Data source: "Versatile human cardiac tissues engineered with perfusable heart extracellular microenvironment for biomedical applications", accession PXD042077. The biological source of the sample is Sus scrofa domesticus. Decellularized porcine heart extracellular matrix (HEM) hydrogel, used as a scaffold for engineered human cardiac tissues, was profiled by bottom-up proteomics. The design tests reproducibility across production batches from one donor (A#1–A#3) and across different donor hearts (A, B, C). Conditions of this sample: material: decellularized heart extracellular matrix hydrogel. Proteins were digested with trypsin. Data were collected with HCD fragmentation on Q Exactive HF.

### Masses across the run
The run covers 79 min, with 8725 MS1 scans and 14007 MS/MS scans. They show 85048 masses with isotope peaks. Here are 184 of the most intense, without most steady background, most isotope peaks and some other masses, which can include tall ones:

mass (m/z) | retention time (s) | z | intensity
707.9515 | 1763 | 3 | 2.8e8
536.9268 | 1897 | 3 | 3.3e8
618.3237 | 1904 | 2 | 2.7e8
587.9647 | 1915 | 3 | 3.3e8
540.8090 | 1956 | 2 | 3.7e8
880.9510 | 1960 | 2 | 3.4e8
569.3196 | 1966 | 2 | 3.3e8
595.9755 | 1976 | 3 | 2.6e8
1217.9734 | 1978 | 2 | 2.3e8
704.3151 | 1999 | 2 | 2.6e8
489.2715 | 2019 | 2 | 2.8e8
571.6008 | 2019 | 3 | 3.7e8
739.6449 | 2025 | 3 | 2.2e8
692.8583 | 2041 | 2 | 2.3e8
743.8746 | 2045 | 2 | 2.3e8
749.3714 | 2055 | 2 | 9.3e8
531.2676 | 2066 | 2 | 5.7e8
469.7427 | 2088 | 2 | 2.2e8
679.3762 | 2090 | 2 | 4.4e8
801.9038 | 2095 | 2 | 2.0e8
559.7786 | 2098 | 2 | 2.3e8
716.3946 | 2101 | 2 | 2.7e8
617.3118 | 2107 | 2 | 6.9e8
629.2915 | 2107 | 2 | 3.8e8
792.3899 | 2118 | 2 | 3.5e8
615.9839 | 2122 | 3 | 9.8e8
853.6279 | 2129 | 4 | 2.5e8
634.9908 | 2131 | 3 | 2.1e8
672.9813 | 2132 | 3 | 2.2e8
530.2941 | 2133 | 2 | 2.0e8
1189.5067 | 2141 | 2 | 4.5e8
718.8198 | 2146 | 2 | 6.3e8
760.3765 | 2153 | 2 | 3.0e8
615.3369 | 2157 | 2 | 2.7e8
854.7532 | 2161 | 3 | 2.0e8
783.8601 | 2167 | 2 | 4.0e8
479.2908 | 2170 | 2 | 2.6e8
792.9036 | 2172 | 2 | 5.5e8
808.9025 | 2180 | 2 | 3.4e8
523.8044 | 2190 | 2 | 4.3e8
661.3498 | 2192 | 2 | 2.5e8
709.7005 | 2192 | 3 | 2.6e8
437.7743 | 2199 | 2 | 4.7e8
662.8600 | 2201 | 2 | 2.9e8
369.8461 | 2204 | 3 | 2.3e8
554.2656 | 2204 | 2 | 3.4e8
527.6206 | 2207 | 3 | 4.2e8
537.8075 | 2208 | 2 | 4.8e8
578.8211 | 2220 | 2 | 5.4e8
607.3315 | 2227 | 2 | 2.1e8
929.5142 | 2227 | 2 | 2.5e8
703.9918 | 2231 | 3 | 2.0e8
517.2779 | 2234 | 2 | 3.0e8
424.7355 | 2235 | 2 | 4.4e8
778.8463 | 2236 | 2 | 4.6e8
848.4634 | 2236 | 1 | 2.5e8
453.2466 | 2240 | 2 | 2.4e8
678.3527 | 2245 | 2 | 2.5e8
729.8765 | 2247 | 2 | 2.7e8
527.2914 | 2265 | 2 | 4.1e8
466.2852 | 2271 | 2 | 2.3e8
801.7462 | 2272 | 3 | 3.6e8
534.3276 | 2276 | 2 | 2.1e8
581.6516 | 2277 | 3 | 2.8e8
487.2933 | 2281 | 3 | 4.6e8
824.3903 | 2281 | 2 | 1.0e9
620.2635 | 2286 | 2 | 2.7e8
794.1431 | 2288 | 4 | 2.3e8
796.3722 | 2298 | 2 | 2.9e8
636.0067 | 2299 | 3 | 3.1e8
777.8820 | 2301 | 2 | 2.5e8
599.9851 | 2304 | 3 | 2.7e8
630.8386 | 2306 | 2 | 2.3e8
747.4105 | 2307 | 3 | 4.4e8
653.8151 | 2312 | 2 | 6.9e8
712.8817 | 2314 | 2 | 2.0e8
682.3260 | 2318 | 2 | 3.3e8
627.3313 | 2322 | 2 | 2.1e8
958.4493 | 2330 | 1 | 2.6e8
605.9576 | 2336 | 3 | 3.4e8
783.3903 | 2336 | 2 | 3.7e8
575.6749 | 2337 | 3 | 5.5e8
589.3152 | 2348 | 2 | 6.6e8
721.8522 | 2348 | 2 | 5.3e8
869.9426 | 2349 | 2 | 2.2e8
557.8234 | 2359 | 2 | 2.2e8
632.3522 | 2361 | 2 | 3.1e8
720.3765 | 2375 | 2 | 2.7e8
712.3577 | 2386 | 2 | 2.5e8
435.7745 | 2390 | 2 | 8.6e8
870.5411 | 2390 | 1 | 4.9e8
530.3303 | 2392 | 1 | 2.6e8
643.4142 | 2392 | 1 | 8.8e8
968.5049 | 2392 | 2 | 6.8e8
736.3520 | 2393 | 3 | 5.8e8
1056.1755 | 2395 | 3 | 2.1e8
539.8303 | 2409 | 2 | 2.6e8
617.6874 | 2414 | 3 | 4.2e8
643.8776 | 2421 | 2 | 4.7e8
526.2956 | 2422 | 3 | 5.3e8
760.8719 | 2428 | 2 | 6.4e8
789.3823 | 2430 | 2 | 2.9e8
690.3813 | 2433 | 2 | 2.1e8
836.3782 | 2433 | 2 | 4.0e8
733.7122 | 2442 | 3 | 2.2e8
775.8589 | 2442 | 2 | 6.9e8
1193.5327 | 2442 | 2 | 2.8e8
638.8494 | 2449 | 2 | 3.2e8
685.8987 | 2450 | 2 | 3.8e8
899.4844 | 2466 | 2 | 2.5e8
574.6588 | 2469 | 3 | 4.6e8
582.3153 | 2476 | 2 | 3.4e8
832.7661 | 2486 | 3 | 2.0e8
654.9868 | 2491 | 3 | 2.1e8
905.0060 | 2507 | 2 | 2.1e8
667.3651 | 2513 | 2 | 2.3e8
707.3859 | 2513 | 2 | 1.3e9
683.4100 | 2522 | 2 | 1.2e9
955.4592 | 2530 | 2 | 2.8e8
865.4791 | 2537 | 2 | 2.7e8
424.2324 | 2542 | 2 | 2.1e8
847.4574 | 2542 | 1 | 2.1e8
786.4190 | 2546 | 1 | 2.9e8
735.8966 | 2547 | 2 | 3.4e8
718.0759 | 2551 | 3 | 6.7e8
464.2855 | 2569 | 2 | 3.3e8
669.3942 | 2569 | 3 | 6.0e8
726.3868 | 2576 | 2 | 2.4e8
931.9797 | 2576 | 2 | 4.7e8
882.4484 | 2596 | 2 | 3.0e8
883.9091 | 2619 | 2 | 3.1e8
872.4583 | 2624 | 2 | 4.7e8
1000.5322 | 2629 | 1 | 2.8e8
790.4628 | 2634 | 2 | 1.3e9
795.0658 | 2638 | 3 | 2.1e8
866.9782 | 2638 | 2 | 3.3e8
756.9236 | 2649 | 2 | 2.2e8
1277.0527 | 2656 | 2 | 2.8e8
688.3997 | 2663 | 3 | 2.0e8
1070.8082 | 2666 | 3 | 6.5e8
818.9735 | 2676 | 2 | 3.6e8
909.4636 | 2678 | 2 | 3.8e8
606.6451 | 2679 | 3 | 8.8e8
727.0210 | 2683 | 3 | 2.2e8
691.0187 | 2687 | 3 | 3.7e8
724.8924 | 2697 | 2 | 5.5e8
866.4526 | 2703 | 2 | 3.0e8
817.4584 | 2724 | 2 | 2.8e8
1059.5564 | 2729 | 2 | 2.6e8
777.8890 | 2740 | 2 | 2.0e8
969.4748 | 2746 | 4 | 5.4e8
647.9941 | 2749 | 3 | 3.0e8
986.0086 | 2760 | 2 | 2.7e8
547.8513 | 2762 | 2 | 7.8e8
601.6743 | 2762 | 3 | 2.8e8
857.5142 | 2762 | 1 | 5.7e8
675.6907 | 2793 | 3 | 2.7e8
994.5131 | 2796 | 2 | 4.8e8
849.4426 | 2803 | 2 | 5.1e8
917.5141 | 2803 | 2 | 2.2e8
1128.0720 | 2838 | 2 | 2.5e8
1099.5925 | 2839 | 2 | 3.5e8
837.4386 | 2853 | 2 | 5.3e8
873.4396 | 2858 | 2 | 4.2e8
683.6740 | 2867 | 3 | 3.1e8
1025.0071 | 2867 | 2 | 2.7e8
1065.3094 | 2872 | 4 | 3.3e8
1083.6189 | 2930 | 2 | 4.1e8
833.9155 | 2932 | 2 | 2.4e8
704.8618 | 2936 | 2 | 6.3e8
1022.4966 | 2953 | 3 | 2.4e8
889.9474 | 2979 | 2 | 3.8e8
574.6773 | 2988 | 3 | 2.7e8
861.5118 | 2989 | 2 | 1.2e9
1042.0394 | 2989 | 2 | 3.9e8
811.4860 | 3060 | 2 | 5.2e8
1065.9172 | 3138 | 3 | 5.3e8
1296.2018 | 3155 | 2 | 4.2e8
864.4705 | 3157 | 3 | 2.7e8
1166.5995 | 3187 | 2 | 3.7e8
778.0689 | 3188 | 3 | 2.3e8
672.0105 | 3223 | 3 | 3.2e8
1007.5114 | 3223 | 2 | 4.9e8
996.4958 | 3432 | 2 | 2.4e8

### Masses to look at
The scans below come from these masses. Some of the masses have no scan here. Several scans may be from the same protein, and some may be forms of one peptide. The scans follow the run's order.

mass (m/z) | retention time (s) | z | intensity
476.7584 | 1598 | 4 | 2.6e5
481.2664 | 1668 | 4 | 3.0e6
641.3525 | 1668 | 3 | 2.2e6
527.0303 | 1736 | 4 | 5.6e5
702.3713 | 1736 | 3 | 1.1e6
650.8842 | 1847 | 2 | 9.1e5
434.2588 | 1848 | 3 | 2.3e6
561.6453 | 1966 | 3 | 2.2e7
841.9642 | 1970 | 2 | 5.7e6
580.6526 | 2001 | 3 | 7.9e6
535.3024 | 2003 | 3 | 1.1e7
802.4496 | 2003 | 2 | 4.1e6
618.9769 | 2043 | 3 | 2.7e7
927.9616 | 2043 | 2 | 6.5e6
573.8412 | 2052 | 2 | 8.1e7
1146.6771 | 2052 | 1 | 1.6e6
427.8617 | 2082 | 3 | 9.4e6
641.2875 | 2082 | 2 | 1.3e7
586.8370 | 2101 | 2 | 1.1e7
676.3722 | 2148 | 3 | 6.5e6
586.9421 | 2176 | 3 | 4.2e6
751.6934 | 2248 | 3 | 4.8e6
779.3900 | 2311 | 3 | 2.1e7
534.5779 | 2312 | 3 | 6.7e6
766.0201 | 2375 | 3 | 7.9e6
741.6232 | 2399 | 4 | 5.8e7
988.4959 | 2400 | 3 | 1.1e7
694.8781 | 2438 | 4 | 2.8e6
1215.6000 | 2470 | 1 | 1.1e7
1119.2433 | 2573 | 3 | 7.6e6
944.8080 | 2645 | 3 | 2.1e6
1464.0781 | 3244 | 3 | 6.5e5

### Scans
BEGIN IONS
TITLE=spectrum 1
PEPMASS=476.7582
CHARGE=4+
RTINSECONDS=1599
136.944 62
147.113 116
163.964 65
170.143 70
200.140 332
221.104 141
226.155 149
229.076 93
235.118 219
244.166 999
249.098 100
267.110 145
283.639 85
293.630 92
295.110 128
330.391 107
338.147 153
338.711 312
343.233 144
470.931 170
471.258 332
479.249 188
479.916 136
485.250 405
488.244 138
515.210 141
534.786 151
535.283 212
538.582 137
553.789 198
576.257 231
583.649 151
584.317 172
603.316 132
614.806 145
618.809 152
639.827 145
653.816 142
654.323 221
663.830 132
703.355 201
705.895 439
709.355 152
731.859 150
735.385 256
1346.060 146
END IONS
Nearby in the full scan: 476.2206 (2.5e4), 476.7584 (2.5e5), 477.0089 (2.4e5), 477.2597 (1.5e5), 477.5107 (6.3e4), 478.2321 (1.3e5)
Ions assigned:
147.113  y1 +K
244.166  y2 +P
343.233  y3 +V
338.711  y6++ +PHV
705.895  y13++
470.931  y13+++
614.806  b11++
731.859  b13++ +PH
488.244  b13+++
226.155  y2-H2O
654.323  b12-H2O++
200.140  a2
235.118  internal-HP
249.098  internal-EH-H2O
267.110  internal-EH
338.147  internal-AEH
First choice: (+57.02)-VAEHPPRPASEPHVVPK
Certainty: 20%
Competing matches: VAEH(+57.02)PPRPASEPHVVPK 15%; none of these 65%
Localization is not certain.
Protein: Titin (A0A8D0P1X1), if the peptide is right

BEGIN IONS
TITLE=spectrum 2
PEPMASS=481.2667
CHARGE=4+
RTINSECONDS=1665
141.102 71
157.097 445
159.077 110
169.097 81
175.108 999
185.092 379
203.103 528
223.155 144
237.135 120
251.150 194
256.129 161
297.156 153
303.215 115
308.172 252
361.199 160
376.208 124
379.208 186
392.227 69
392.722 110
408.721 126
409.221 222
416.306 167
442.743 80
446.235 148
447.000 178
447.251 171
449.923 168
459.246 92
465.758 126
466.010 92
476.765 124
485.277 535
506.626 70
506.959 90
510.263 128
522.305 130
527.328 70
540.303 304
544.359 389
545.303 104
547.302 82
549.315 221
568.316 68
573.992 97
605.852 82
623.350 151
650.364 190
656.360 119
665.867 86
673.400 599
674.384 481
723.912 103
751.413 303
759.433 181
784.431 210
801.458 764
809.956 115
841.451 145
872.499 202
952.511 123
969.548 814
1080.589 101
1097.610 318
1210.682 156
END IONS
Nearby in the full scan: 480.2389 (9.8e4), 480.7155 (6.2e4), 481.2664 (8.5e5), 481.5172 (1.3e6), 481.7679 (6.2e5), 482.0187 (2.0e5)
Ions assigned:
303.215  y2 +RK
416.306  y3 +I
544.359  y4 +Q
673.400  y5 +E
801.458  y6 +Q
872.499  y7 +A
969.548  y8 +P
485.277  y8++
1097.610  y9 +Q
549.315  y9++
1210.682  y10 +I
605.852  y10++
674.384  y11++ +H
449.923  y11+++
723.912  y12++ +V
759.433  y13++ +A
506.626  y13+++
809.956  y14++ +T
540.303  y14+++
573.992  y15+++ +T
203.103  b2 +TT
527.328  y4-NH3
784.431  y6-NH3
392.227  y6-H2O++
392.722  y6-NH3++
952.511  y8-NH3
1080.589  y9-NH3
665.867  y11-NH3++
185.092  b2-H2O
175.108  a2
476.765  p-H2O++++
141.102  internal-PA-CO
169.097  internal-PA
223.155  internal-HI-CO
237.135  internal-VH
251.150  internal-HI
297.156  internal-QPA
308.172  internal-AVH
379.208  internal-HIQ
409.221  internal-TAVH
506.959  y13+++ 13C
First choice: TTTTAVHIQPAQEQIRK
Certainty: 99%
Competing matches: nothing close
Protein: Titin (A0A8D0P1X1)

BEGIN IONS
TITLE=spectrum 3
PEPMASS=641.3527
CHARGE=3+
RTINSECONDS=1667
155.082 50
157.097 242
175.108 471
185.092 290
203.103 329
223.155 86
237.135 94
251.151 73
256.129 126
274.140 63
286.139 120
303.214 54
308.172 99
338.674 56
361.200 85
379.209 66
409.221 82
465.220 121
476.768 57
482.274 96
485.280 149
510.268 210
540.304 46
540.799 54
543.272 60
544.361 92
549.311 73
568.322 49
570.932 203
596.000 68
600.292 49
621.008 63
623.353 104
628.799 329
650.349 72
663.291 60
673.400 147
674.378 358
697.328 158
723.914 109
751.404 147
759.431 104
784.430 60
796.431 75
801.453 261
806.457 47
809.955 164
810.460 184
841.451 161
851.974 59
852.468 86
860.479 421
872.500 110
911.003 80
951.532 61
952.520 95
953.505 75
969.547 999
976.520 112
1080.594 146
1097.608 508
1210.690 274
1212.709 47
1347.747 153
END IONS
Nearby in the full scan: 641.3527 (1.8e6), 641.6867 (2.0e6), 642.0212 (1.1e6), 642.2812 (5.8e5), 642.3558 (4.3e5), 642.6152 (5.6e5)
Same neutral mass as scan 2, in a different charge state and at about the same time. The peaks in common include scan 2's y8++, y9, y9++, y10, y11++, y12++, y13++ and y14++.
Ions assigned:
303.214  y2 +RK
544.361  y4 +QI
673.400  y5 +E
801.453  y6 +Q
872.500  y7 +A
969.547  y8 +P
485.280  y8++
1097.608  y9 +Q
549.311  y9++
1210.690  y10 +I
1347.747  y11 +H
674.378  y11++
723.914  y12++ +V
759.431  y13++ +A
809.955  y14++ +T
860.479  y15++ +T
911.003  y16++ +T
203.103  b2 +TT
953.505  b9
784.430  y6-NH3
951.532  y8-H2O
952.520  y8-NH3
476.768  y8-NH3++
540.304  y9-H2O++
540.799  y9-NH3++
851.974  y15-NH3++
185.092  b2-H2O
286.139  b3-H2O
175.108  a2
223.155  internal-HI-CO
237.135  internal-VH
251.151  internal-HI
256.129  internal-TTA-H2O
274.140  internal-TTA
308.172  internal-AVH
379.209  internal-HIQ
409.221  internal-TAVH
810.460  y14++ 13C
852.468  y15-NH3++ 13C
First choice: TTTTAVHIQPAQEQIRK
Certainty: 99%
Competing matches: nothing close
Protein: Titin (A0A8D0P1X1)

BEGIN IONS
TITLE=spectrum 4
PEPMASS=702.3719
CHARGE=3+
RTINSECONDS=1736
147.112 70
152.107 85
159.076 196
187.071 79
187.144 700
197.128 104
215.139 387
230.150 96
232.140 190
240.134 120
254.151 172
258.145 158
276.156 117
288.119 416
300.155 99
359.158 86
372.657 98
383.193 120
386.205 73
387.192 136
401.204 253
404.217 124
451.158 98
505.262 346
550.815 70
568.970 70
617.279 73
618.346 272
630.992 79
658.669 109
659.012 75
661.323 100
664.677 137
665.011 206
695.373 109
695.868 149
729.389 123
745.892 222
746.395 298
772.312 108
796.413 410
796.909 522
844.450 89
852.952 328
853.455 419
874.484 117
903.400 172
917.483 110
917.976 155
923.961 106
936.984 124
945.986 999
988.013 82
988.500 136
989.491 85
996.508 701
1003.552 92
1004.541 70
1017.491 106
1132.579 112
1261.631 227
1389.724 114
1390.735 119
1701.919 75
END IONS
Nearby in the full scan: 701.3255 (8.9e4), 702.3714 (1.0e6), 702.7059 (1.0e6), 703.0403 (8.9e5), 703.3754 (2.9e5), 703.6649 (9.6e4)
Ions assigned:
147.112  y1 +K
276.156  y2 +E
404.217  y3 +Q
505.262  y4 +T
618.346  y5 +I
746.395  y6 +Q
874.484  y7 +K
1003.552  y8 +Q(+0.98)
1132.579  y9 +E
1261.631  y10 +E
1389.724  y11 +K
695.373  y11++
745.892  y12++ +T
796.413  y13++ +T
852.952  y14++ +I
917.483  y15++ +E
945.986  y16++ +G
630.992  y16+++
996.508  y17++ +T
664.677  y17+++
215.139  b2 +IT
401.204  b4 +GE
1701.919  b15
258.145  y2-H2O
386.205  y3-H2O
387.192  y3-NH3
729.389  y6-NH3
844.450  y14-NH3++
936.984  y16-H2O++
988.013  y17-NH3++
197.128  b2-H2O
254.151  b3-H2O
383.193  b4-H2O
187.144  a2
159.076  internal-TG
187.071  internal-GE
230.150  internal-TK
288.119  internal-TGE
300.155  internal-GEI
359.158  internal-TQE
665.011  y17+++ 13C
695.868  y11++ 13C
796.909  y13++ 13C
853.455  y14++ 13C
1390.735  y11 13C
First choice: ITGEITTKEEQ(+0.98)KQITQEK
Certainty: 90%
Competing matches: nothing close
Protein: Titin (A0A8D0P1X1)

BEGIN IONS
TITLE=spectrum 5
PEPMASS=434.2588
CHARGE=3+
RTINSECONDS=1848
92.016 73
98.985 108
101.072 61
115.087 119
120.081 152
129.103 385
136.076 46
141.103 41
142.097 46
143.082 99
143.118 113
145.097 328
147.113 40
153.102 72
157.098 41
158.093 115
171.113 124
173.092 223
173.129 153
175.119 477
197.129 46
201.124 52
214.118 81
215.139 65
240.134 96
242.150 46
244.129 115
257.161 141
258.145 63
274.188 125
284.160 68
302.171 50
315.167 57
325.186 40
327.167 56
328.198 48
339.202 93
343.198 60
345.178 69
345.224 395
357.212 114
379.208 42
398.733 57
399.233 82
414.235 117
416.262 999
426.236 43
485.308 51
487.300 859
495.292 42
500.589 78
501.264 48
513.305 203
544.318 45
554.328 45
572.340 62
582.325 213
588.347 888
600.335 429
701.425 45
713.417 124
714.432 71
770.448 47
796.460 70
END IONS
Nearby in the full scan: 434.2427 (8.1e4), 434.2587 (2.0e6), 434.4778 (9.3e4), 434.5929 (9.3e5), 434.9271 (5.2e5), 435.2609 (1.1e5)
Ions assigned:
175.119  y1 +R
274.188  y2 +V
345.224  y3 +A
416.262  y4 +A
487.300  y5 +A
588.347  y6 +T
701.425  y7 +I
258.145  b2 +KE
357.212  b3 +V
414.235  b4 +G
513.305  b5 +V
600.335  b6 +S
713.417  b7 +I
158.093  y1-NH3
257.161  y2-NH3
328.198  y3-NH3
399.233  y4-NH3
770.448  y8-H2O
240.134  b2-H2O
339.202  b3-H2O
495.292  b5-H2O
582.325  b6-H2O
796.460  b8-H2O
398.733  b8-H2O++
485.308  a5
572.340  a6
115.087  internal-AA-CO
129.103  internal-VG-CO
143.082  internal-AA
143.118  internal-AV-CO
145.097  internal-TA-CO
157.098  internal-VG
171.113  internal-AV
173.092  internal-TA
173.129  internal-SI-CO
197.129  internal-IT-H2O
201.124  internal-SI
214.118  internal-AAA
215.139  internal-IT
242.150  internal-AAV
244.129  internal-GVS
284.160  internal-SIT-H2O
302.171  internal-SIT
315.167  internal-TAAA
343.198  internal-VGVS
First choice: KEVGVSITAAAVR
Certainty: 99%
Competing matches: nothing close
Protein: Titin (A0A8D0P1X1)

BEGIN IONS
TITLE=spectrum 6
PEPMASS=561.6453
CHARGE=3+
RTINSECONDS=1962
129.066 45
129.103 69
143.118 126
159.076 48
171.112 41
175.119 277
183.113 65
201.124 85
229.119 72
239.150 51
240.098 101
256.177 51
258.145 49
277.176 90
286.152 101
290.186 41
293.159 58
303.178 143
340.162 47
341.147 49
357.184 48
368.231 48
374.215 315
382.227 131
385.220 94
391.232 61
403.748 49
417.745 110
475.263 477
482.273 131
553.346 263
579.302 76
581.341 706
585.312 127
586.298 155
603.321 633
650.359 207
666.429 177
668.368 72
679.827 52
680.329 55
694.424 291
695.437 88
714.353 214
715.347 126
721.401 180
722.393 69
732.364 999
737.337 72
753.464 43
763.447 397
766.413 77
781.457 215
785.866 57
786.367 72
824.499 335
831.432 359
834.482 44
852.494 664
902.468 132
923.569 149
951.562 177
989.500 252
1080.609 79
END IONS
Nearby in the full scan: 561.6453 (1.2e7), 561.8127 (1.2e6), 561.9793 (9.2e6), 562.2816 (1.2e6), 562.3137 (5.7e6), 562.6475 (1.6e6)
Ions assigned:
175.119  y1 +R
303.178  y2 +Q
374.215  y3 +A
475.263  y4 +T
603.321  y5 +Q
732.364  y6 +E
831.432  y7 +V
902.468  y8 +A
989.500  y9 +S
256.177  b2 +VR
385.220  b3 +E
482.273  b4 +P
581.341  b5 +V
694.424  b6 +I
781.457  b7 +S
391.232  b7++
852.494  b8 +A
951.562  b9 +V
1080.609  b10 +E
286.152  y2-NH3
585.312  y5-H2O
586.298  y5-NH3
293.159  y5-H2O++
714.353  y6-H2O
239.150  b2-NH3
763.447  b7-H2O
382.227  b7-H2O++
834.482  b8-H2O
417.745  b8-H2O++
553.346  a5
666.429  a6
753.464  a7
824.499  a8
923.569  a9
143.118  internal-AV-CO
159.076  internal-SA
171.112  internal-AV
183.113  internal-IS-H2O
201.124  internal-IS
229.119  internal-VE
258.145  internal-SAV
First choice: VREPVISAVEQTAQR
Certainty: 99%
Competing matches: nothing close
Protein: Titin (A0A8D0P1X1)

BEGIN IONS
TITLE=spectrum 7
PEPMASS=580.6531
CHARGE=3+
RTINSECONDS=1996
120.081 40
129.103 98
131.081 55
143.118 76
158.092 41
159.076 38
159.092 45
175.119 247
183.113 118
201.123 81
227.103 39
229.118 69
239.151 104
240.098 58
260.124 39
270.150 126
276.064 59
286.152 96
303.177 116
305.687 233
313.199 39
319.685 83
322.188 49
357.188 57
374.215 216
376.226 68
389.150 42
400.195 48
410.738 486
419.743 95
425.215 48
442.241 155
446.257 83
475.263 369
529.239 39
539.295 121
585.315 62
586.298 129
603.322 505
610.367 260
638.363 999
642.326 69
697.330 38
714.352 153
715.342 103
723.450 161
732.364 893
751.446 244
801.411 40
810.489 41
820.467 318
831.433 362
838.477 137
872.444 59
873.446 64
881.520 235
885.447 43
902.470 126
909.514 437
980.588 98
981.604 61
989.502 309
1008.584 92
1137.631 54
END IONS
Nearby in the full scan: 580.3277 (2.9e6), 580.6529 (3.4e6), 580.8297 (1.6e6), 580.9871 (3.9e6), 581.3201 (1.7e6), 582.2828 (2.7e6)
Compared with scan 6, the neutral mass is about 57.02 Da heavier. Recurring here: scan 6's y2, y3, y4, y5, y6, y7, y8 and y9. Shifted by that mass: that scan's b2 to 313.199, b3 to 442.241, b4 to 539.295, b5 to 638.363, b6 to 751.446.
Ions assigned:
175.119  y1 +R
303.177  y2 +Q
374.215  y3 +A
475.263  y4 +T
603.322  y5 +Q
732.364  y6 +E
831.433  y7 +V
902.470  y8 +A
989.502  y9 +S
313.199  b2 +(+57.02)-VR
442.241  b3 +E
539.295  b4 +P
270.150  b4++
638.363  b5 +V
319.685  b5++
751.446  b6 +I
376.226  b6++
838.477  b7 +S
419.743  b7++
909.514  b8 +A
1008.584  b9 +V
1137.631  b10 +E
158.092  y1-NH3
286.152  y2-NH3
357.188  y3-NH3
585.315  y5-H2O
586.298  y5-NH3
714.352  y6-H2O
715.342  y6-NH3
885.447  y8-NH3
425.215  b3-NH3
820.467  b7-H2O
410.738  b7-H2O++
446.257  b8-H2O++
129.103  a1
610.367  a5
723.450  a6
810.489  a7
881.520  a8
980.588  a9
131.081  internal-SA-CO
159.076  internal-SA
183.113  internal-IS-H2O
201.123  internal-IS
227.103  internal-EP
229.118  internal-VE
First choice: (+57.02)-VREPVISAVEQTAQR
Certainty: 75%
Competing matches: none of these 25%
Protein: Titin (A0A8D0P1X1), if the peptide is right

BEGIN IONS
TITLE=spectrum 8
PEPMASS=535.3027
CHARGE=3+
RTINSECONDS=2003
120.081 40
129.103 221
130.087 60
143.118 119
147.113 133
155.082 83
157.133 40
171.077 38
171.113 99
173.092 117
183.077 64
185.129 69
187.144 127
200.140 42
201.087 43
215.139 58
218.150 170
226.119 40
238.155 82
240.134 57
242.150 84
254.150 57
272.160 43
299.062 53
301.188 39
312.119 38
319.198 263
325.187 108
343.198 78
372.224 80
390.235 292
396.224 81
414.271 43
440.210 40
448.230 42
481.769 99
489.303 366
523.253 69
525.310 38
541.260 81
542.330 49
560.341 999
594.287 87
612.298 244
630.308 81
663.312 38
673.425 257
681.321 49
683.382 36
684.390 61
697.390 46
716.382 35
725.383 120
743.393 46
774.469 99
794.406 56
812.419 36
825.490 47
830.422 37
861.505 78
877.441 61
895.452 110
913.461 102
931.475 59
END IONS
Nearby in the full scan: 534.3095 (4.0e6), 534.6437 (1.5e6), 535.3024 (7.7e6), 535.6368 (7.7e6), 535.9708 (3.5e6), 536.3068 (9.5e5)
Ions assigned:
147.113  y1 +K
218.150  y2 +A
319.198  y3 +T
390.235  y4 +A
489.303  y5 +V
560.341  y6 +A
673.425  y7 +I
774.469  y8 +T
861.505  y9 +S
201.087  b2 +EA
630.308  b6
743.393  b7 +L
830.422  b8 +S
931.475  b9 +T
129.103  y1-H2O
130.087  y1-NH3
200.140  y2-H2O
301.188  y3-H2O
372.224  y4-H2O
542.330  y6-H2O
272.160  y6-NH3++
183.077  b2-H2O
312.119  b3-H2O
440.210  b4-H2O
541.260  b5-H2O
612.298  b6-H2O
725.383  b7-H2O
812.419  b8-H2O
913.461  b9-H2O
173.092  a2
143.118  internal-AV-CO
157.133  internal-AL-CO
171.113  internal-AV
185.129  internal-AL
187.144  internal-TI-CO
215.139  internal-TI
242.150  internal-AVA
343.198  internal-AVAT
414.271  internal-KTAL
First choice: EAEKTALSTIAVATAK
Certainty: 99%
Competing matches: nothing close
Protein: Titin (A0A8D0P1X1)

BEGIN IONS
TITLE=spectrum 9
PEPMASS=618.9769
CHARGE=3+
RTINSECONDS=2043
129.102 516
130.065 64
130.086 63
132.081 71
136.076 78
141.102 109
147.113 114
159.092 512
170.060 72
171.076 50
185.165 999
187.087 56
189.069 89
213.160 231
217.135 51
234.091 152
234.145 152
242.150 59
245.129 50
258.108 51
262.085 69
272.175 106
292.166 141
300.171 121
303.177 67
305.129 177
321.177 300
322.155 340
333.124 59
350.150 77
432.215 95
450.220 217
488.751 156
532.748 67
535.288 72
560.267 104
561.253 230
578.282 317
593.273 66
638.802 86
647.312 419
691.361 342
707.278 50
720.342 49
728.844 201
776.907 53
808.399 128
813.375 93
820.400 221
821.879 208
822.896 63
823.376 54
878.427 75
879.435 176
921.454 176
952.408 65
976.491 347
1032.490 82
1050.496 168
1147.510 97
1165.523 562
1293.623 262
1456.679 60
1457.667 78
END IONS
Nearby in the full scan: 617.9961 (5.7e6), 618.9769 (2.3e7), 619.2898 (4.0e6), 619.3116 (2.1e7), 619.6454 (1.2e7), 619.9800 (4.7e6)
Ions assigned:
147.113  y1 +K
234.145  y2 +S
321.177  y3 +S
450.220  y4 +E
578.282  y5 +Q
691.361  y6 +I
820.400  y7 +E
921.454  y8 +T
1050.496  y9 +E
1165.523  y10 +D
1293.623  y11 +K
647.312  y11++
1456.679  y12 +Y
728.844  y12++
821.879  y13++ +W
878.427  y14++ +L
213.160  b2 +VL
129.102  y1-H2O
130.086  y1-NH3
560.267  y5-H2O
561.253  y5-NH3
1032.490  y9-H2O
638.802  y11-NH3++
813.375  y13-NH3++
185.165  a2
242.150  internal-IQ
258.108  internal-QE
272.175  internal-LW-CO
292.166  internal-YK
300.171  internal-LW
322.155  internal-WY-CO
350.150  internal-WY
593.273  internal-WYKD
136.076  Y immonium
159.092  W immonium
First choice: VLWYKDETEIQESSK
Certainty: 99%
Competing matches: nothing close
Protein: a variant or close relative of Titin (A0A8D0P1X1)

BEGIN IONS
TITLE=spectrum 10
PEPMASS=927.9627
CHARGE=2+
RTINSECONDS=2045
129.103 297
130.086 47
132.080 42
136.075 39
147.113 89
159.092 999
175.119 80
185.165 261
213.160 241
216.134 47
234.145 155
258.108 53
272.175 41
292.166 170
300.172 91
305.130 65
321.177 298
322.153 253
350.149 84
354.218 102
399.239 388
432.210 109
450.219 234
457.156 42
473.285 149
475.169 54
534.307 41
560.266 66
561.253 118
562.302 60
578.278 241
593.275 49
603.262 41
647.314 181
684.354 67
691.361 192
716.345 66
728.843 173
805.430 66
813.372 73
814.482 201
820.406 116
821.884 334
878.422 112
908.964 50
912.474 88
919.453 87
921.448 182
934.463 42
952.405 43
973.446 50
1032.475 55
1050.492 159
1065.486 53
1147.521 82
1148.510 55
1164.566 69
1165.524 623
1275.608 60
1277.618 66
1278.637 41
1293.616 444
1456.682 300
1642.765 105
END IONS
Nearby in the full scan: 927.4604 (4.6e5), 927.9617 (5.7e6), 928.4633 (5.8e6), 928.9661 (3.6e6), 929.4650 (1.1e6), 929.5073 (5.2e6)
The same neutral mass as scan 9, at another charge and at about the same time. Recurring here: scan 9's y9, y10, y11, y11++, y12, y12++, y13++ and y14++.
Ions assigned:
147.113  y1 +K
234.145  y2 +S
321.177  y3 +S
450.219  y4 +E
578.278  y5 +Q
691.361  y6 +I
820.406  y7 +E
921.448  y8 +T
1050.492  y9 +E
1165.524  y10 +D
1293.616  y11 +K
647.314  y11++
1456.682  y12 +Y
728.843  y12++
1642.765  y13 +W
821.884  y13++
878.422  y14++ +L
213.160  b2 +VL
399.239  b3 +W
562.302  b4 +Y
805.430  b6 +KD
934.463  b7 +E
1164.566  b9 +TE
129.103  y1-H2O
130.086  y1-NH3
216.134  y2-H2O
432.210  y4-H2O
560.266  y5-H2O
561.253  y5-NH3
1032.475  y9-H2O
1275.608  y11-H2O
813.372  y13-NH3++
1147.521  b9-NH3
185.165  a2
534.307  a4
919.453  p-NH3++
258.108  internal-QE
272.175  internal-LW-CO
292.166  internal-YK
300.172  internal-LW
322.153  internal-WY-CO
350.149  internal-WY
475.169  internal-DETE
593.275  internal-WYKD
136.075  Y immonium
159.092  W immonium
First choice: VLWYKDETEIQESSK
Certainty: 99%
Competing matches: nothing close
Protein: a variant or close relative of Titin (A0A8D0P1X1)

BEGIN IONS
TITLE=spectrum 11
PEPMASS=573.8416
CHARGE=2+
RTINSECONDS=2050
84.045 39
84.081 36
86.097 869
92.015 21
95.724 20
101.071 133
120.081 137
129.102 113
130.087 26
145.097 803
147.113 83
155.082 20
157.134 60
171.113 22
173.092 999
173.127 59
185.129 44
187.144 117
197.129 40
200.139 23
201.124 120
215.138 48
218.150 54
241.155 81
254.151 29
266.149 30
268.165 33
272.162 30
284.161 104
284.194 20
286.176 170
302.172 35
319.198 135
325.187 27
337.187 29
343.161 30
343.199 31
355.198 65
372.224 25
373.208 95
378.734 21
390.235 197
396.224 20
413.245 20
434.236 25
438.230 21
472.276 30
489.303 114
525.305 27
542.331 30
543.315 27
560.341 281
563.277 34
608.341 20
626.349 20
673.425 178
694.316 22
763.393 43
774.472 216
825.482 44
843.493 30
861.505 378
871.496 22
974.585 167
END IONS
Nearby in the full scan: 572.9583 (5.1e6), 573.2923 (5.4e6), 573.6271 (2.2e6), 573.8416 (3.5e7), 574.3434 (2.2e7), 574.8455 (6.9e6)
Compared with scan 8, the neutral mass is about 457.22 Da lighter. The peaks in common include that scan's y2, y3, y4, y5, y6, y7, y8 and y9. Moved by the same mass: scan 8's b6 to 173.092 (b2 here), b7 to 286.176 (b3 here), b8 to 373.208 (b4 here).
Ions assigned:
147.113  y1 +K
218.150  y2 +A
319.198  y3 +T
390.235  y4 +A
489.303  y5 +V
560.341  y6 +A
673.425  y7 +I
774.472  y8 +T
861.505  y9 +S
974.585  y10 +L
173.092  b2 +TA
286.176  b3 +L
373.208  b4 +S
129.102  y1-H2O
130.087  y1-NH3
200.139  y2-H2O
201.124  y2-NH3
302.172  y3-NH3
372.224  y4-H2O
472.276  y5-NH3
542.331  y6-H2O
543.315  y6-NH3
272.162  y6-NH3++
378.734  y8-H2O++
843.493  y9-H2O
155.082  b2-H2O
268.165  b3-H2O
355.198  b4-H2O
145.097  a2
157.134  internal-AL-CO
171.113  internal-AV
185.129  internal-AL
187.144  internal-TI-CO
197.129  internal-TI-H2O
215.138  internal-TI
343.199  internal-AVAT
84.081  K-NH3 immonium
86.097  L/I immonium
First choice: TALSTIAVATAK
Certainty: 99%
Competing matches: nothing close
Protein: Titin (A0A8D0P1X1)
Likely interfering peptide: HSPSSPTFISIESATR, 3+, precursor 572.96. Ions: y4 434.236, y5 563.277, b7 694.316, y7 763.393

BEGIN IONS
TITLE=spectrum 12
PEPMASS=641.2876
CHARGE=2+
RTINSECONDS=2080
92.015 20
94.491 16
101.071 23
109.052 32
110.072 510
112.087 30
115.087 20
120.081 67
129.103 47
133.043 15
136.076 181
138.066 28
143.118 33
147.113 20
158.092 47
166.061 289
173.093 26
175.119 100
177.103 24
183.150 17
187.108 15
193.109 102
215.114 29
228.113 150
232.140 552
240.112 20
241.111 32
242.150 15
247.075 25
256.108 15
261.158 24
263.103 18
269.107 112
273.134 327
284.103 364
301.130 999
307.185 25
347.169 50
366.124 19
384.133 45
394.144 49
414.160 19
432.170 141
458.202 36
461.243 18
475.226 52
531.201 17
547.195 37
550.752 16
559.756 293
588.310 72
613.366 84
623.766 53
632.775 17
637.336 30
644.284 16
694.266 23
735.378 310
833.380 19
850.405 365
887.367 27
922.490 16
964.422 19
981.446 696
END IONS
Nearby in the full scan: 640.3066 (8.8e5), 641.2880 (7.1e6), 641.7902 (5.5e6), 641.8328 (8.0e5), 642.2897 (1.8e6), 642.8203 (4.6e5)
Ions assigned:
175.119  y1 +R
232.140  y2 +G
347.169  y3 +D
475.226  y4 +Q
588.310  y5 +L
735.378  y6 +F
850.405  y7 +D
981.446  y8 +M
559.756  y9++ +H
301.130  b2 +YH
432.170  b3 +M
547.195  b4 +D
694.266  b5 +F
158.092  y1-NH3
215.114  y2-NH3
458.202  y4-NH3
833.380  y7-NH3
964.422  y8-NH3
550.752  y9-H2O++
414.160  b3-H2O
273.134  a2
632.775  p-NH3++
241.111  internal-HM-CO
242.150  internal-LQ
247.075  internal-MD
261.158  internal-FL
263.103  internal-DF
269.107  internal-HM
384.133  internal-HMD
394.144  internal-MDF
531.201  internal-HMDF
101.071  Q immonium
110.072  H immonium
112.087  R-NH3 immonium
120.081  F immonium
136.076  Y immonium
First choice: YHMDFLQDGR
Certainty: 99%
Competing matches: nothing close
Protein: Titin (A0A8D0P1X1)

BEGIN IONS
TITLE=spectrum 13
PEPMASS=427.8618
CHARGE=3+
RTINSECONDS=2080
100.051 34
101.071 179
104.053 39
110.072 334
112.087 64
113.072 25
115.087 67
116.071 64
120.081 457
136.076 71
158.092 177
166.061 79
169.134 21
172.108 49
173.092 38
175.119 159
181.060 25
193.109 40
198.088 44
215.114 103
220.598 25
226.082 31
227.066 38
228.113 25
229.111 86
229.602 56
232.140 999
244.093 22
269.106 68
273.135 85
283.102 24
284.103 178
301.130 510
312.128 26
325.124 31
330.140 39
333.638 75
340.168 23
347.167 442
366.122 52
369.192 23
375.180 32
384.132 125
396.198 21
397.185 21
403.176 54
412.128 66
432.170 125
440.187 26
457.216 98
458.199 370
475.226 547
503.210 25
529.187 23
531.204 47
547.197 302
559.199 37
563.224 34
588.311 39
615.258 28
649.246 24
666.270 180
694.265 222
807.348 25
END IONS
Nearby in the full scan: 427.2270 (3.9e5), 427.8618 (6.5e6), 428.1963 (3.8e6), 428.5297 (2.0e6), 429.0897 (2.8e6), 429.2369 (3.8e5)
Same neutral mass as scan 12, in a different charge state and at about the same time. Shared peaks include that scan's b3, b4, b5, y1, y2, y3, y4 and y5.
Ions assigned:
175.119  y1 +R
232.140  y2 +G
347.167  y3 +D
475.226  y4 +Q
588.311  y5 +L
301.130  b2 +YH
432.170  b3 +M
547.197  b4 +D
694.265  b5 +F
807.348  b6 +L
158.092  y1-NH3
215.114  y2-NH3
330.140  y3-NH3
457.216  y4-H2O
458.199  y4-NH3
229.111  y4-H2O++
229.602  y4-NH3++
529.187  b4-H2O
273.135  a2
666.270  a5
244.093  internal-QD
269.106  internal-HM
384.132  internal-HMD
531.204  internal-HMDF
101.071  Q immonium
104.053  M immonium
110.072  H immonium
112.087  R-NH3 immonium
120.081  F immonium
136.076  Y immonium
First choice: YHMDFLQDGR
Certainty: 99%
Competing matches: nothing close
Protein: Titin (A0A8D0P1X1)

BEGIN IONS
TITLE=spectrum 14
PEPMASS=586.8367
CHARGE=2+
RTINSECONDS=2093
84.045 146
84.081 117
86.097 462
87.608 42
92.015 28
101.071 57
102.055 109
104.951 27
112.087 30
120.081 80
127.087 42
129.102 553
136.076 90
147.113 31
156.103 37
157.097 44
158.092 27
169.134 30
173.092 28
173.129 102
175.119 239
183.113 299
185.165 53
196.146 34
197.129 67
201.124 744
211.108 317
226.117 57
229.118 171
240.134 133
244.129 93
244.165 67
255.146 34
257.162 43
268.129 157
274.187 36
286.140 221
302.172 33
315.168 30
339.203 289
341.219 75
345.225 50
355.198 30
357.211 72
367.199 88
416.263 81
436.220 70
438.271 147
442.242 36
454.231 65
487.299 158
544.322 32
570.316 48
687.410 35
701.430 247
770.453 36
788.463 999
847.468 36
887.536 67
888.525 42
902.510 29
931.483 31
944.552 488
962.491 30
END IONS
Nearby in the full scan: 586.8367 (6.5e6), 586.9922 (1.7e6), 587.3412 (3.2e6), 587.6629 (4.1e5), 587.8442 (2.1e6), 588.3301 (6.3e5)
Relative to scan 5, this peptide measures about 128.10 Da lighter. Recurring here: that scan's y1, y2, y3, y4, y5 and y7. Shifted by that mass: that scan's b3 to 229.118 (b2 here), b4 to 286.140 (b3 here).
Ions assigned:
175.119  y1 +R
274.187  y2 +V
345.225  y3 +A
416.263  y4 +A
487.299  y5 +A
701.430  y7 +IT
788.463  y8 +S
887.536  y9 +V
944.552  y10 +G
229.118  b2 +EV
286.140  b3 +G
158.092  y1-NH3
257.162  y2-NH3
770.453  y8-H2O
211.108  b2-H2O
268.129  b3-H2O
367.199  b4-H2O
454.231  b5-H2O
102.055  a1
201.124  a2
129.102  internal-VG-CO
157.097  internal-VG
173.092  internal-TA
226.117  internal-GVS-H2O
244.129  internal-GVS
302.172  internal-SIT
315.168  internal-TAAA
357.211  internal-GVSI
84.045  E-H2O immonium
86.097  L/I immonium
112.087  R-NH3 immonium
First choice: EVGVSITAAAVR
Certainty: 99%
Competing matches: nothing close
Protein: Titin (A0A8D0P1X1)

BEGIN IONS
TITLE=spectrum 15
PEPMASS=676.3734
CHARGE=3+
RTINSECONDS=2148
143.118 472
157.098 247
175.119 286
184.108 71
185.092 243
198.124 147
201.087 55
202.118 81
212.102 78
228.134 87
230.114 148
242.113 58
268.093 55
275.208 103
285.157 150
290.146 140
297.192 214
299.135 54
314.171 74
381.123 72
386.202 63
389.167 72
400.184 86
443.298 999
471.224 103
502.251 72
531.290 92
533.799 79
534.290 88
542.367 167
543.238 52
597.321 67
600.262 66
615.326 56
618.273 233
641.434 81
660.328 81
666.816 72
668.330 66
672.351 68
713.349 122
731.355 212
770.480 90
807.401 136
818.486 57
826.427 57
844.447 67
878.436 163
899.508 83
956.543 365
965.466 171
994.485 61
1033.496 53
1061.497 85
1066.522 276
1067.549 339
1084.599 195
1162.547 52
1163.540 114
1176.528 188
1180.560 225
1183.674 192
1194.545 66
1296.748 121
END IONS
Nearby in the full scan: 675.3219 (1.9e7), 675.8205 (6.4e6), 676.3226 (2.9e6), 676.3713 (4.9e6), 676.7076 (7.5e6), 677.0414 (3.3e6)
Ions assigned:
275.208  y2 +KK
443.298  y4 +PA
542.367  y5 +V
641.434  y6 +V
770.480  y7 +E
956.543  y9 +GE
1084.599  y10 +Q
1183.674  y11 +V
1296.748  y12 +L
230.114  b2 +(+57.02)-AT
618.273  b6
731.355  b7 +L
844.447  b8 +L
533.799  y10-H2O++
534.290  y10-NH3++
212.102  b2-H2O
299.135  b3-H2O
400.184  b4-H2O
471.224  b5-H2O
600.262  b6-H2O
713.349  b7-H2O
826.427  b8-H2O
202.118  a2
201.087  internal-AE
228.134  internal-VQ
285.157  internal-VQG
297.192  internal-PAK
314.171  internal-AEL
389.167  internal-STAE
First choice: (+57.02)-ATSTAELLVQGEEVVPAKK
Certainty: 70%
Competing matches: none of these 30%
Protein: Titin (A0A8D0P1X1), if the peptide is right

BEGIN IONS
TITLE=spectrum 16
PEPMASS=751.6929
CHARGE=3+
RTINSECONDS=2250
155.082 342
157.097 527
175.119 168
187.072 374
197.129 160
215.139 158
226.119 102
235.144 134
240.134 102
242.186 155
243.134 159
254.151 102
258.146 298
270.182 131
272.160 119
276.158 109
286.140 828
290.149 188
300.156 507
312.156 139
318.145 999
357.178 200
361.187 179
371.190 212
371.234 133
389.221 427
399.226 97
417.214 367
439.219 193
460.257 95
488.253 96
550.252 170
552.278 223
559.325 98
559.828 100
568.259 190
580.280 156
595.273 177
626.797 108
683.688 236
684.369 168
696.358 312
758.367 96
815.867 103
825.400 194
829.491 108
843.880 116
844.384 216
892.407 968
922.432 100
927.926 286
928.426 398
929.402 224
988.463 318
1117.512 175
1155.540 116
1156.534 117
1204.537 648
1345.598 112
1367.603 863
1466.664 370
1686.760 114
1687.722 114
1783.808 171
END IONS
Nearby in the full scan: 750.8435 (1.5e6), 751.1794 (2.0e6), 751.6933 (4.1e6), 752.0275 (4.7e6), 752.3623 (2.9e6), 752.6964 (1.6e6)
Ions assigned:
276.158  y2 +EK
439.219  y3 +Y
568.259  y4 +E
696.358  y5 +K
825.400  y6 +E
988.463  y7 +Y
1117.512  y8 +E
1204.537  y9 +S
1367.603  y10 +Y
1466.664  y11 +V
1686.760  y13 +GY
843.880  y13++
1783.808  y14 +P
892.407  y14++
927.926  y15++ +A
157.097  b2 +VG
286.140  b3 +E
399.226  b4 +I
550.252  y4-H2O
258.146  a3
155.082  internal-PG
187.072  internal-GE
215.139  internal-EI-CO
226.119  internal-APG
243.134  internal-EI
300.156  internal-GEI
318.145  internal-PGY
371.190  internal-GEIA
417.214  internal-PGYV
580.280  internal-PGYVY
844.384  y13++ 13C
928.426  y15++ 13C
First choice: VGEIAPGYVYSEYEKEYEK
Certainty: 99%
Competing matches: nothing close
Protein: Titin (A0A8D0P1X1)

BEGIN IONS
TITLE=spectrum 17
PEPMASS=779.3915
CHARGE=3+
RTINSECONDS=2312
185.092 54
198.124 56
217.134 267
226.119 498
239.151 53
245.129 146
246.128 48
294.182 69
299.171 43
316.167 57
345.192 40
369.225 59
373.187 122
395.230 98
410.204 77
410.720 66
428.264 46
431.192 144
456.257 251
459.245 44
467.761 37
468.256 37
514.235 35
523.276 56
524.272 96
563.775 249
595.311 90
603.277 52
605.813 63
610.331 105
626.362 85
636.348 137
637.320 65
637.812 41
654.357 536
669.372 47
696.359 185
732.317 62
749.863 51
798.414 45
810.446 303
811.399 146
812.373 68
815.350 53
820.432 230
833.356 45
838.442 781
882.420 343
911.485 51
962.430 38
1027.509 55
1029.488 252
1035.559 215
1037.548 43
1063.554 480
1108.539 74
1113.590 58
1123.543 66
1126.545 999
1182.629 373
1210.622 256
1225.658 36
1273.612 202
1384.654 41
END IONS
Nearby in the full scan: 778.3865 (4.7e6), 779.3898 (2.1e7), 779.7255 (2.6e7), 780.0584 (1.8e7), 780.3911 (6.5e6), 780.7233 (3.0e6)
Ions assigned:
294.182  y2 +FK
395.230  y3 +T
524.272  y4 +E
595.311  y5 +A
696.359  y6 +T
882.420  y8 +AD
1029.488  y9 +F
1126.545  y10 +P
563.775  y10++
1273.612  y11 +F
749.863  y13++ +PQ
456.257  b4
654.357  b6 +PT
838.442  b8 +PS
468.256  b9++ +P
1063.554  b10 +Q
1210.622  b11 +F
605.813  b11++
1108.539  y10-H2O
1384.654  y12-NH3
239.151  b2-NH3
636.348  b6-H2O
820.432  b8-H2O
410.720  b8-H2O++
459.245  b9-H2O++
523.276  b10-H2O++
428.264  a4
626.362  a6
810.446  a8
1035.559  a10
1182.629  a11
185.092  internal-PS
198.124  internal-PQ-CO
217.134  internal-FP-CO
226.119  internal-PQ
245.129  internal-FP
316.167  internal-PFA
373.187  internal-PQF
410.204  internal-PSPQ
431.192  internal-PFAD
603.277  internal-PFADTA
First choice: VRAEPTPSPQFPFADTAETFK
Certainty: 99%
Competing matches: nothing close
Protein: Titin (A0A8D0P1X1)

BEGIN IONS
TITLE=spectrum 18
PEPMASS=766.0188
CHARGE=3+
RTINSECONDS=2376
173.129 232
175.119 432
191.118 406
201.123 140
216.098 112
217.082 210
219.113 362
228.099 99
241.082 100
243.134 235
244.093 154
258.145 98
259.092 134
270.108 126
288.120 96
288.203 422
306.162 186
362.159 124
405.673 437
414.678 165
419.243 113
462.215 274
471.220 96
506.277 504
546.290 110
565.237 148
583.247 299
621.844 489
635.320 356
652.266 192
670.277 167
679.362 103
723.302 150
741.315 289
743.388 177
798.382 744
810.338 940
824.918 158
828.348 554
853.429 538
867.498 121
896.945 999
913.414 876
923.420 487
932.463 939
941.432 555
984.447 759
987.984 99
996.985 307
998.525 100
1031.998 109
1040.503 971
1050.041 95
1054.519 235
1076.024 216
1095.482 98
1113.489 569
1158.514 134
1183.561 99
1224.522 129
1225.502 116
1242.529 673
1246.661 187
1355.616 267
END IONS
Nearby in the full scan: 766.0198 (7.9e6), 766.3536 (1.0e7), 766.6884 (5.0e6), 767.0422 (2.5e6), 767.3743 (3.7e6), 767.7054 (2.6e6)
Ions assigned:
175.119  y1 +R
306.162  y2 +M
419.243  y3 +L
506.277  y4 +S
635.320  y5 +E
798.382  y6 +Y
913.414  y7 +D
984.447  y8 +A
1113.489  y9 +E
1242.529  y10 +E
1355.616  y11 +L
583.247  b6
670.277  b7 +S
741.315  b8 +A
828.348  b9 +S
414.678  b9++
941.432  b10 +L
471.220  b10++
1054.519  b11 +L
1183.561  b12 +E
1095.482  y9-H2O
1224.522  y10-H2O
1225.502  y10-NH3
565.237  b6-H2O
652.266  b7-H2O
723.302  b8-H2O
362.159  b8-H2O++
810.338  b9-H2O
405.673  b9-H2O++
923.420  b10-H2O
462.215  b10-H2O++
173.129  internal-SL-CO
201.123  internal-SL
217.082  internal-ES
241.082  internal-EE-H2O
243.134  internal-LE
259.092  internal-EE
270.108  internal-GET-H2O
288.120  internal-GET
First choice: HGETSASASLLEEADYESLMR
Certainty: 99%
Competing matches: nothing close
Protein: Titin (A0A8D0P1X1)

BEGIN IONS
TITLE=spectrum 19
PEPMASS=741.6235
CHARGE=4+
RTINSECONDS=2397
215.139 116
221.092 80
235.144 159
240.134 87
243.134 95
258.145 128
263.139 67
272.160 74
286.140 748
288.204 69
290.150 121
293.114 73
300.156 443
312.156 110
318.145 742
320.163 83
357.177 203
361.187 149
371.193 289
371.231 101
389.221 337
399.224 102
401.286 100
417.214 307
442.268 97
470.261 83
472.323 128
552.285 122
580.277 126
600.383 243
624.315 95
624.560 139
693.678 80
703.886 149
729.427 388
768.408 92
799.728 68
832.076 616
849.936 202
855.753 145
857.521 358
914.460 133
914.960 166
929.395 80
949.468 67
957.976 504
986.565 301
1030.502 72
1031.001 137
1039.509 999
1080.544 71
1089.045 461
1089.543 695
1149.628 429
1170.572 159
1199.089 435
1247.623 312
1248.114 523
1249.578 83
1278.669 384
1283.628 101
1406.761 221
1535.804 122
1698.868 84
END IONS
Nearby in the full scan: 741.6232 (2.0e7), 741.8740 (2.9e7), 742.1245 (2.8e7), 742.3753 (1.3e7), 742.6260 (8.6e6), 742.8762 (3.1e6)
Relative to scan 16, the neutral mass is about 710.41 Da heavier. Shared peaks include that scan's b3 and b4. Shifted by that mass: that scan's y2 to 986.565 (y8 here), y3 to 1149.628 (y9 here), y4 to 1278.669 (y10 here), y5 to 1406.761 (y11 here), y6 to 1535.804 (y12 here).
Ions assigned:
288.204  y2 +IR
401.286  y3 +L
472.323  y4 +A
600.383  y5 +Q
729.427  y6 +E
857.521  y7 +K
986.565  y8 +E
1149.628  y9 +Y
1278.669  y10 +E
1406.761  y11 +K
703.886  y11++
1535.804  y12 +E
768.408  y12++
1698.868  y13 +Y
849.936  y13++
914.460  y14++ +E
957.976  y15++ +S
1039.509  y16++ +Y
1089.045  y17++ +V
1170.572  y18++ +Y
1199.089  y19++ +G
799.728  y19+++
1247.623  y20++ +P
832.076  y20+++
855.753  y21+++ +A
286.140  b3 +VGE
399.224  b4 +I
470.261  b5 +A
949.468  y15-NH3++
1030.502  y16-H2O++
1031.001  y16-NH3++
258.145  a3
371.231  a4
442.268  a5
215.139  internal-EI-CO
221.092  internal-GY
235.144  internal-YV-CO
243.134  internal-EI
263.139  internal-YV
293.114  internal-EY
300.156  internal-GEI
318.145  internal-PGY
320.163  internal-GYV
371.193  internal-GEIA
417.214  internal-PGYV
580.277  internal-PGYVY
914.960  y14++ 13C
1089.543  y17++ 13C
1248.114  y20++ 13C
First choice: VGEIAPGYVYSEYEKEYEKEQALIR
Certainty: 99%
Competing matches: nothing close
Protein: Titin (A0A8D0P1X1)

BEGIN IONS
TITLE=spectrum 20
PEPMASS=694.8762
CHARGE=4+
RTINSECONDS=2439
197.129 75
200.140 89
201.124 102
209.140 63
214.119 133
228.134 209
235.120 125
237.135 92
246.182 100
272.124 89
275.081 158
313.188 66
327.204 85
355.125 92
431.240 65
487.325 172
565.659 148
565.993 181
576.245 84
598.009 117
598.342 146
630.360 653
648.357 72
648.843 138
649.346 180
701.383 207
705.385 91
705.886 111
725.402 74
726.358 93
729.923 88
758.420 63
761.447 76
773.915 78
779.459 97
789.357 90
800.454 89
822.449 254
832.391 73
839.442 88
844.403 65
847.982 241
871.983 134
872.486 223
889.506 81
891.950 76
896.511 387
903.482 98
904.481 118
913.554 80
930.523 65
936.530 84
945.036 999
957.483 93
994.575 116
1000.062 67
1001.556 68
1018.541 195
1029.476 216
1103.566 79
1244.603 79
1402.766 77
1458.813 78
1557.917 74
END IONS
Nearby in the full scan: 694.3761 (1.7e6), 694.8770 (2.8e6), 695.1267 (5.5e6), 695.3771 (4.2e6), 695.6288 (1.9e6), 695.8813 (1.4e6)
Ions assigned:
246.182  y2 +VK
487.325  y4 +LQ
729.923  y12++
779.459  y13++ +V
847.982  y14++ +H
565.659  y14+++
896.511  y15++ +P
598.009  y15+++
945.036  y16++ +P
630.360  y16+++
994.575  y17++ +V
576.245  b5
789.357  b7 +NV
936.530  y16-NH3++
197.129  internal-VP
200.140  internal-NL-CO
209.140  internal-HV-CO
214.119  internal-NV
228.134  internal-NL
235.120  internal-PH
237.135  internal-HV
275.081  internal-C(+57.02)N
313.188  internal-NVV
327.204  internal-LNV
431.240  internal-VPPH
565.993  y14+++ 13C
598.342  y15+++ 13C
First choice: TSC(+57.02)NLNVVPPHVEFLRPLTDLQVK
Certainty: 90%
Competing matches: nothing close
Protein: a variant or close relative of Titin (A0A8D0P1X1)

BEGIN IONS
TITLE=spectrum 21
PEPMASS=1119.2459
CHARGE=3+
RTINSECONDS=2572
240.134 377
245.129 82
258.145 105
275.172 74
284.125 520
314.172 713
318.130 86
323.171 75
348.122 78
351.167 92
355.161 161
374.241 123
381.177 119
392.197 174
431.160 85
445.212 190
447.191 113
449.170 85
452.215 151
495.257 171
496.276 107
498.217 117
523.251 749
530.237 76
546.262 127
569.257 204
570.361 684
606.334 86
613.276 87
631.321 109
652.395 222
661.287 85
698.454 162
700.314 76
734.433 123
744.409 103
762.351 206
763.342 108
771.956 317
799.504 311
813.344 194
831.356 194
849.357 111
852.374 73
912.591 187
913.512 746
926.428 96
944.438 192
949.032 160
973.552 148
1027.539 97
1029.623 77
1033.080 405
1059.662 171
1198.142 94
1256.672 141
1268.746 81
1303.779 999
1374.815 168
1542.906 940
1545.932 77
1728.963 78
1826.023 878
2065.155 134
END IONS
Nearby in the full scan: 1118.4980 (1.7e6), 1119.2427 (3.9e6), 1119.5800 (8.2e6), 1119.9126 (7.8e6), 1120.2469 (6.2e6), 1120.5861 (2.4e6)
Ions assigned:
275.172  y2 +QK
374.241  y3 +V
570.361  y5 +PV
698.454  y6 +K
799.504  y7 +T
912.591  y8 +I
1059.662  y9 +F
1303.779  y11 +PF
652.395  y11++
1374.815  y12 +A
1542.906  y14 +PA
771.956  y14++
1728.963  y16 +GE
1826.023  y17 +P
913.512  y17++
949.032  y18++ +A
2065.155  y20 +PA
1033.080  y20++
314.172  b3 +DVV
445.212  b4 +M
546.262  b5 +T
661.287  b6 +D
849.357  b8 +TS
258.145  y2-NH3
831.356  b8-H2O
944.438  b9-H2O
240.134  internal-PAA
245.129  internal-PF
284.125  internal-PGE
318.130  internal-TDT
348.122  internal-MTD
355.161  internal-APGE
381.177  internal-PGEP
392.197  internal-PFF
447.191  internal-VMTD
449.170  internal-MTDT
452.215  internal-PGEPA
523.251  internal-PAAPGE
606.334  internal-PFFIT
631.321  internal-PAAPFF
First choice: DVVMTDTSIAEEPAAPGEPAAPFFITKPVVQK
Certainty: 99%
Competing matches: nothing close
Protein: Titin (A0A8D0P1X1)

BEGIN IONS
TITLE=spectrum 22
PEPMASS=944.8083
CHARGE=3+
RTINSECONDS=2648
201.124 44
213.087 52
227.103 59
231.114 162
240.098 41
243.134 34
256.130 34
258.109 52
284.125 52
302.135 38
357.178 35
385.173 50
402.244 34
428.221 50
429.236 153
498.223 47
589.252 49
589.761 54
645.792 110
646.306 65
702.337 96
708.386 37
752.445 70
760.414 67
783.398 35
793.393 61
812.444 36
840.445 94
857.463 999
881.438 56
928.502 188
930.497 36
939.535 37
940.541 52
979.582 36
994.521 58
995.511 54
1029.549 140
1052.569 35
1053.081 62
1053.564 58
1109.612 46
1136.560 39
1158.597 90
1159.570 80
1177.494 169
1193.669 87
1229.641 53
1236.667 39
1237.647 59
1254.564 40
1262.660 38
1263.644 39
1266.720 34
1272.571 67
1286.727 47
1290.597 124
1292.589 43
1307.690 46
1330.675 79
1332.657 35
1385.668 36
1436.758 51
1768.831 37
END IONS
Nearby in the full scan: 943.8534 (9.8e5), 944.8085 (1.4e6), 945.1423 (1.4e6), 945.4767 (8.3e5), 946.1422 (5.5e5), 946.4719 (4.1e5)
Ions assigned:
402.244  y3 +VQR
760.414  y6 +PNF
857.463  y7 +P
429.236  y7++
928.502  y8 +A
1029.549  y9 +T
1158.597  y10 +E
1229.641  y11 +A
1330.675  y12 +T
1177.494  b13
1290.597  b14 +L
840.445  y7-NH3
1272.571  b14-H2O
1385.668  b15-H2O
201.124  internal-VT
243.134  internal-EL
284.125  internal-TAE-H2O
302.135  internal-TAE
First choice: ATN(+0.98)GSGQATSTAELLVTAETAPPNFVQR
Certainty: 70%
Competing matches: ATNGSGQ(+0.98)ATSTAELLVTAETAPPNFVQR 5%; none of these 25%
Localization is not certain.
Protein: Titin (A0A8D0P1X1), if the peptide is right

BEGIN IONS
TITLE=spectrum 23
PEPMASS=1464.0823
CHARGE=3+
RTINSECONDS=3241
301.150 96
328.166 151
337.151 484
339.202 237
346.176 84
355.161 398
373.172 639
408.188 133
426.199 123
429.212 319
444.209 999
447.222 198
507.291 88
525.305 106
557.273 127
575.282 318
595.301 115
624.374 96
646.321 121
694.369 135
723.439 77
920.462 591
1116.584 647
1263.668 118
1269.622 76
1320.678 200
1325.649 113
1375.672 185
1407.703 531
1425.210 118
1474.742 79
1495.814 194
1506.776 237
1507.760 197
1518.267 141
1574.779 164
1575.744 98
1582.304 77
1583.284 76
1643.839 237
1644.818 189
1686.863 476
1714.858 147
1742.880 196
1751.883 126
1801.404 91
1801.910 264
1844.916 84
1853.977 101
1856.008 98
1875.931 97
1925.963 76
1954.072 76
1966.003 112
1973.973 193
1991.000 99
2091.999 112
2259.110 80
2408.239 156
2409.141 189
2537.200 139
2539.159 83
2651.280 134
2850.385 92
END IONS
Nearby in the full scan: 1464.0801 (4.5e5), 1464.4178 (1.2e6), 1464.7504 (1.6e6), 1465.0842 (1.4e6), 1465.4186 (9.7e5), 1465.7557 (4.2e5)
Ions assigned:
595.301  y4
694.369  y5 +V
920.462  y7 +PE
1116.584  y9 +PV
1263.668  y10 +F
1320.678  y11 +G
1407.703  y12 +S
1506.776  y13 +V
1643.839  y14 +H
1714.858  y15 +A
1991.000  y17 +FE
2091.999  y18 +T
2537.200  y23
1325.649  y24++ +L
1686.863  y31++
1801.404  y33++ +TQ
1973.973  y36++ +PTF
373.172  b3 +(+42.01)-TTQ
444.209  b4 +A
1853.977  b17
355.161  b3-H2O
426.199  b4-H2O
1966.003  b18-NH3
301.150  internal-TQA
328.166  internal-PTF-H2O
339.202  internal-QPL
346.176  internal-PTF
447.222  internal-PTFT
525.305  internal-PLQSV
575.282  internal-PTFTQ
624.374  internal-PLQSVV
1801.910  y33++ 13C
First choice: (+42.01)-TTQAPTFTQPLQSVVVLEGSTATFEAHVSGFPVPEVSWFR
Certainty: 90%
Competing matches: nothing close
Protein: Titin (A0A8D0P1X1)

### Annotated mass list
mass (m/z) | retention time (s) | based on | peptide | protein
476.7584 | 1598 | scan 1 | (+57.02)-VAEHPPRPASEPHVVPK (only a guess) | Titin (A0A8D0P1X1), if the peptide is right
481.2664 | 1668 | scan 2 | TTTTAVHIQPAQEQIRK | Titin (A0A8D0P1X1)
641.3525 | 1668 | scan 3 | TTTTAVHIQPAQEQIRK | Titin (A0A8D0P1X1)
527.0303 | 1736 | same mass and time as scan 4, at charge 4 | ITGEITTKEEQ(+0.98)KQITQEK | Titin (A0A8D0P1X1)
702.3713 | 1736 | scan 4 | ITGEITTKEEQ(+0.98)KQITQEK | Titin (A0A8D0P1X1)
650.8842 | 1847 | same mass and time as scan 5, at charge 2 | KEVGVSITAAAVR | Titin (A0A8D0P1X1)
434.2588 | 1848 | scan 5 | KEVGVSITAAAVR | Titin (A0A8D0P1X1)
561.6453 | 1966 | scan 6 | VREPVISAVEQTAQR | Titin (A0A8D0P1X1)
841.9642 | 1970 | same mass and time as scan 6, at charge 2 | VREPVISAVEQTAQR | Titin (A0A8D0P1X1)
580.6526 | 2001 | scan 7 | (+57.02)-VREPVISAVEQTAQR (uncertain) | Titin (A0A8D0P1X1), if the peptide is right
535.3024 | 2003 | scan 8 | EAEKTALSTIAVATAK | Titin (A0A8D0P1X1)
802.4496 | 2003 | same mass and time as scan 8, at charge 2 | EAEKTALSTIAVATAK | Titin (A0A8D0P1X1)
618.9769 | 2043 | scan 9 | VLWYKDETEIQESSK | a variant or close relative of Titin (A0A8D0P1X1)
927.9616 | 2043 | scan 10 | VLWYKDETEIQESSK | a variant or close relative of Titin (A0A8D0P1X1)
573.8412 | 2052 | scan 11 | TALSTIAVATAK | Titin (A0A8D0P1X1)
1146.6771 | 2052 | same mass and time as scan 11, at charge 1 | TALSTIAVATAK | Titin (A0A8D0P1X1)
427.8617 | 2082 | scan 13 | YHMDFLQDGR | Titin (A0A8D0P1X1)
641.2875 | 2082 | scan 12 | YHMDFLQDGR | Titin (A0A8D0P1X1)
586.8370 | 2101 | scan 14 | EVGVSITAAAVR | Titin (A0A8D0P1X1)
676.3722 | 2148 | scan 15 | (+57.02)-ATSTAELLVQGEEVVPAKK (uncertain) | Titin (A0A8D0P1X1), if the peptide is right
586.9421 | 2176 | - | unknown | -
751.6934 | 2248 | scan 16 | VGEIAPGYVYSEYEKEYEK | Titin (A0A8D0P1X1)
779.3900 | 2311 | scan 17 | VRAEPTPSPQFPFADTAETFK | Titin (A0A8D0P1X1)
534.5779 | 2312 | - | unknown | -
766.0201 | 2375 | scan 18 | HGETSASASLLEEADYESLMR | Titin (A0A8D0P1X1)
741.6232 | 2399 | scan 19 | VGEIAPGYVYSEYEKEYEKEQALIR | Titin (A0A8D0P1X1)
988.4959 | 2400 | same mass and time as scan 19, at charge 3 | VGEIAPGYVYSEYEKEYEKEQALIR | Titin (A0A8D0P1X1)
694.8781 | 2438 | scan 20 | TSC(+57.02)NLNVVPPHVEFLRPLTDLQVK | a variant or close relative of Titin (A0A8D0P1X1)
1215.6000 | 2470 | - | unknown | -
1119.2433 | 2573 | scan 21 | DVVMTDTSIAEEPAAPGEPAAPFFITKPVVQK | Titin (A0A8D0P1X1)
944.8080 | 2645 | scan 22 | ATN(+0.98)GSGQATSTAELLVTAETAPPNFVQR (uncertain) | Titin (A0A8D0P1X1), if the peptide is right
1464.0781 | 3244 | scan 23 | (+42.01)-TTQAPTFTQPLQSVVVLEGSTATFEAHVSGFPVPEVSWFR | Titin (A0A8D0P1X1)

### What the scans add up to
- Scans 2, 3, 4, 5, 6, 8, 9, 10, 11, 12, 13, 14, 16, 17, 18, 19, 20, 21 and 23: 16 peptides of Titin (A0A8D0P1X1) or of its close relatives. Scans 1, 7, 15 and 22 may belong here too.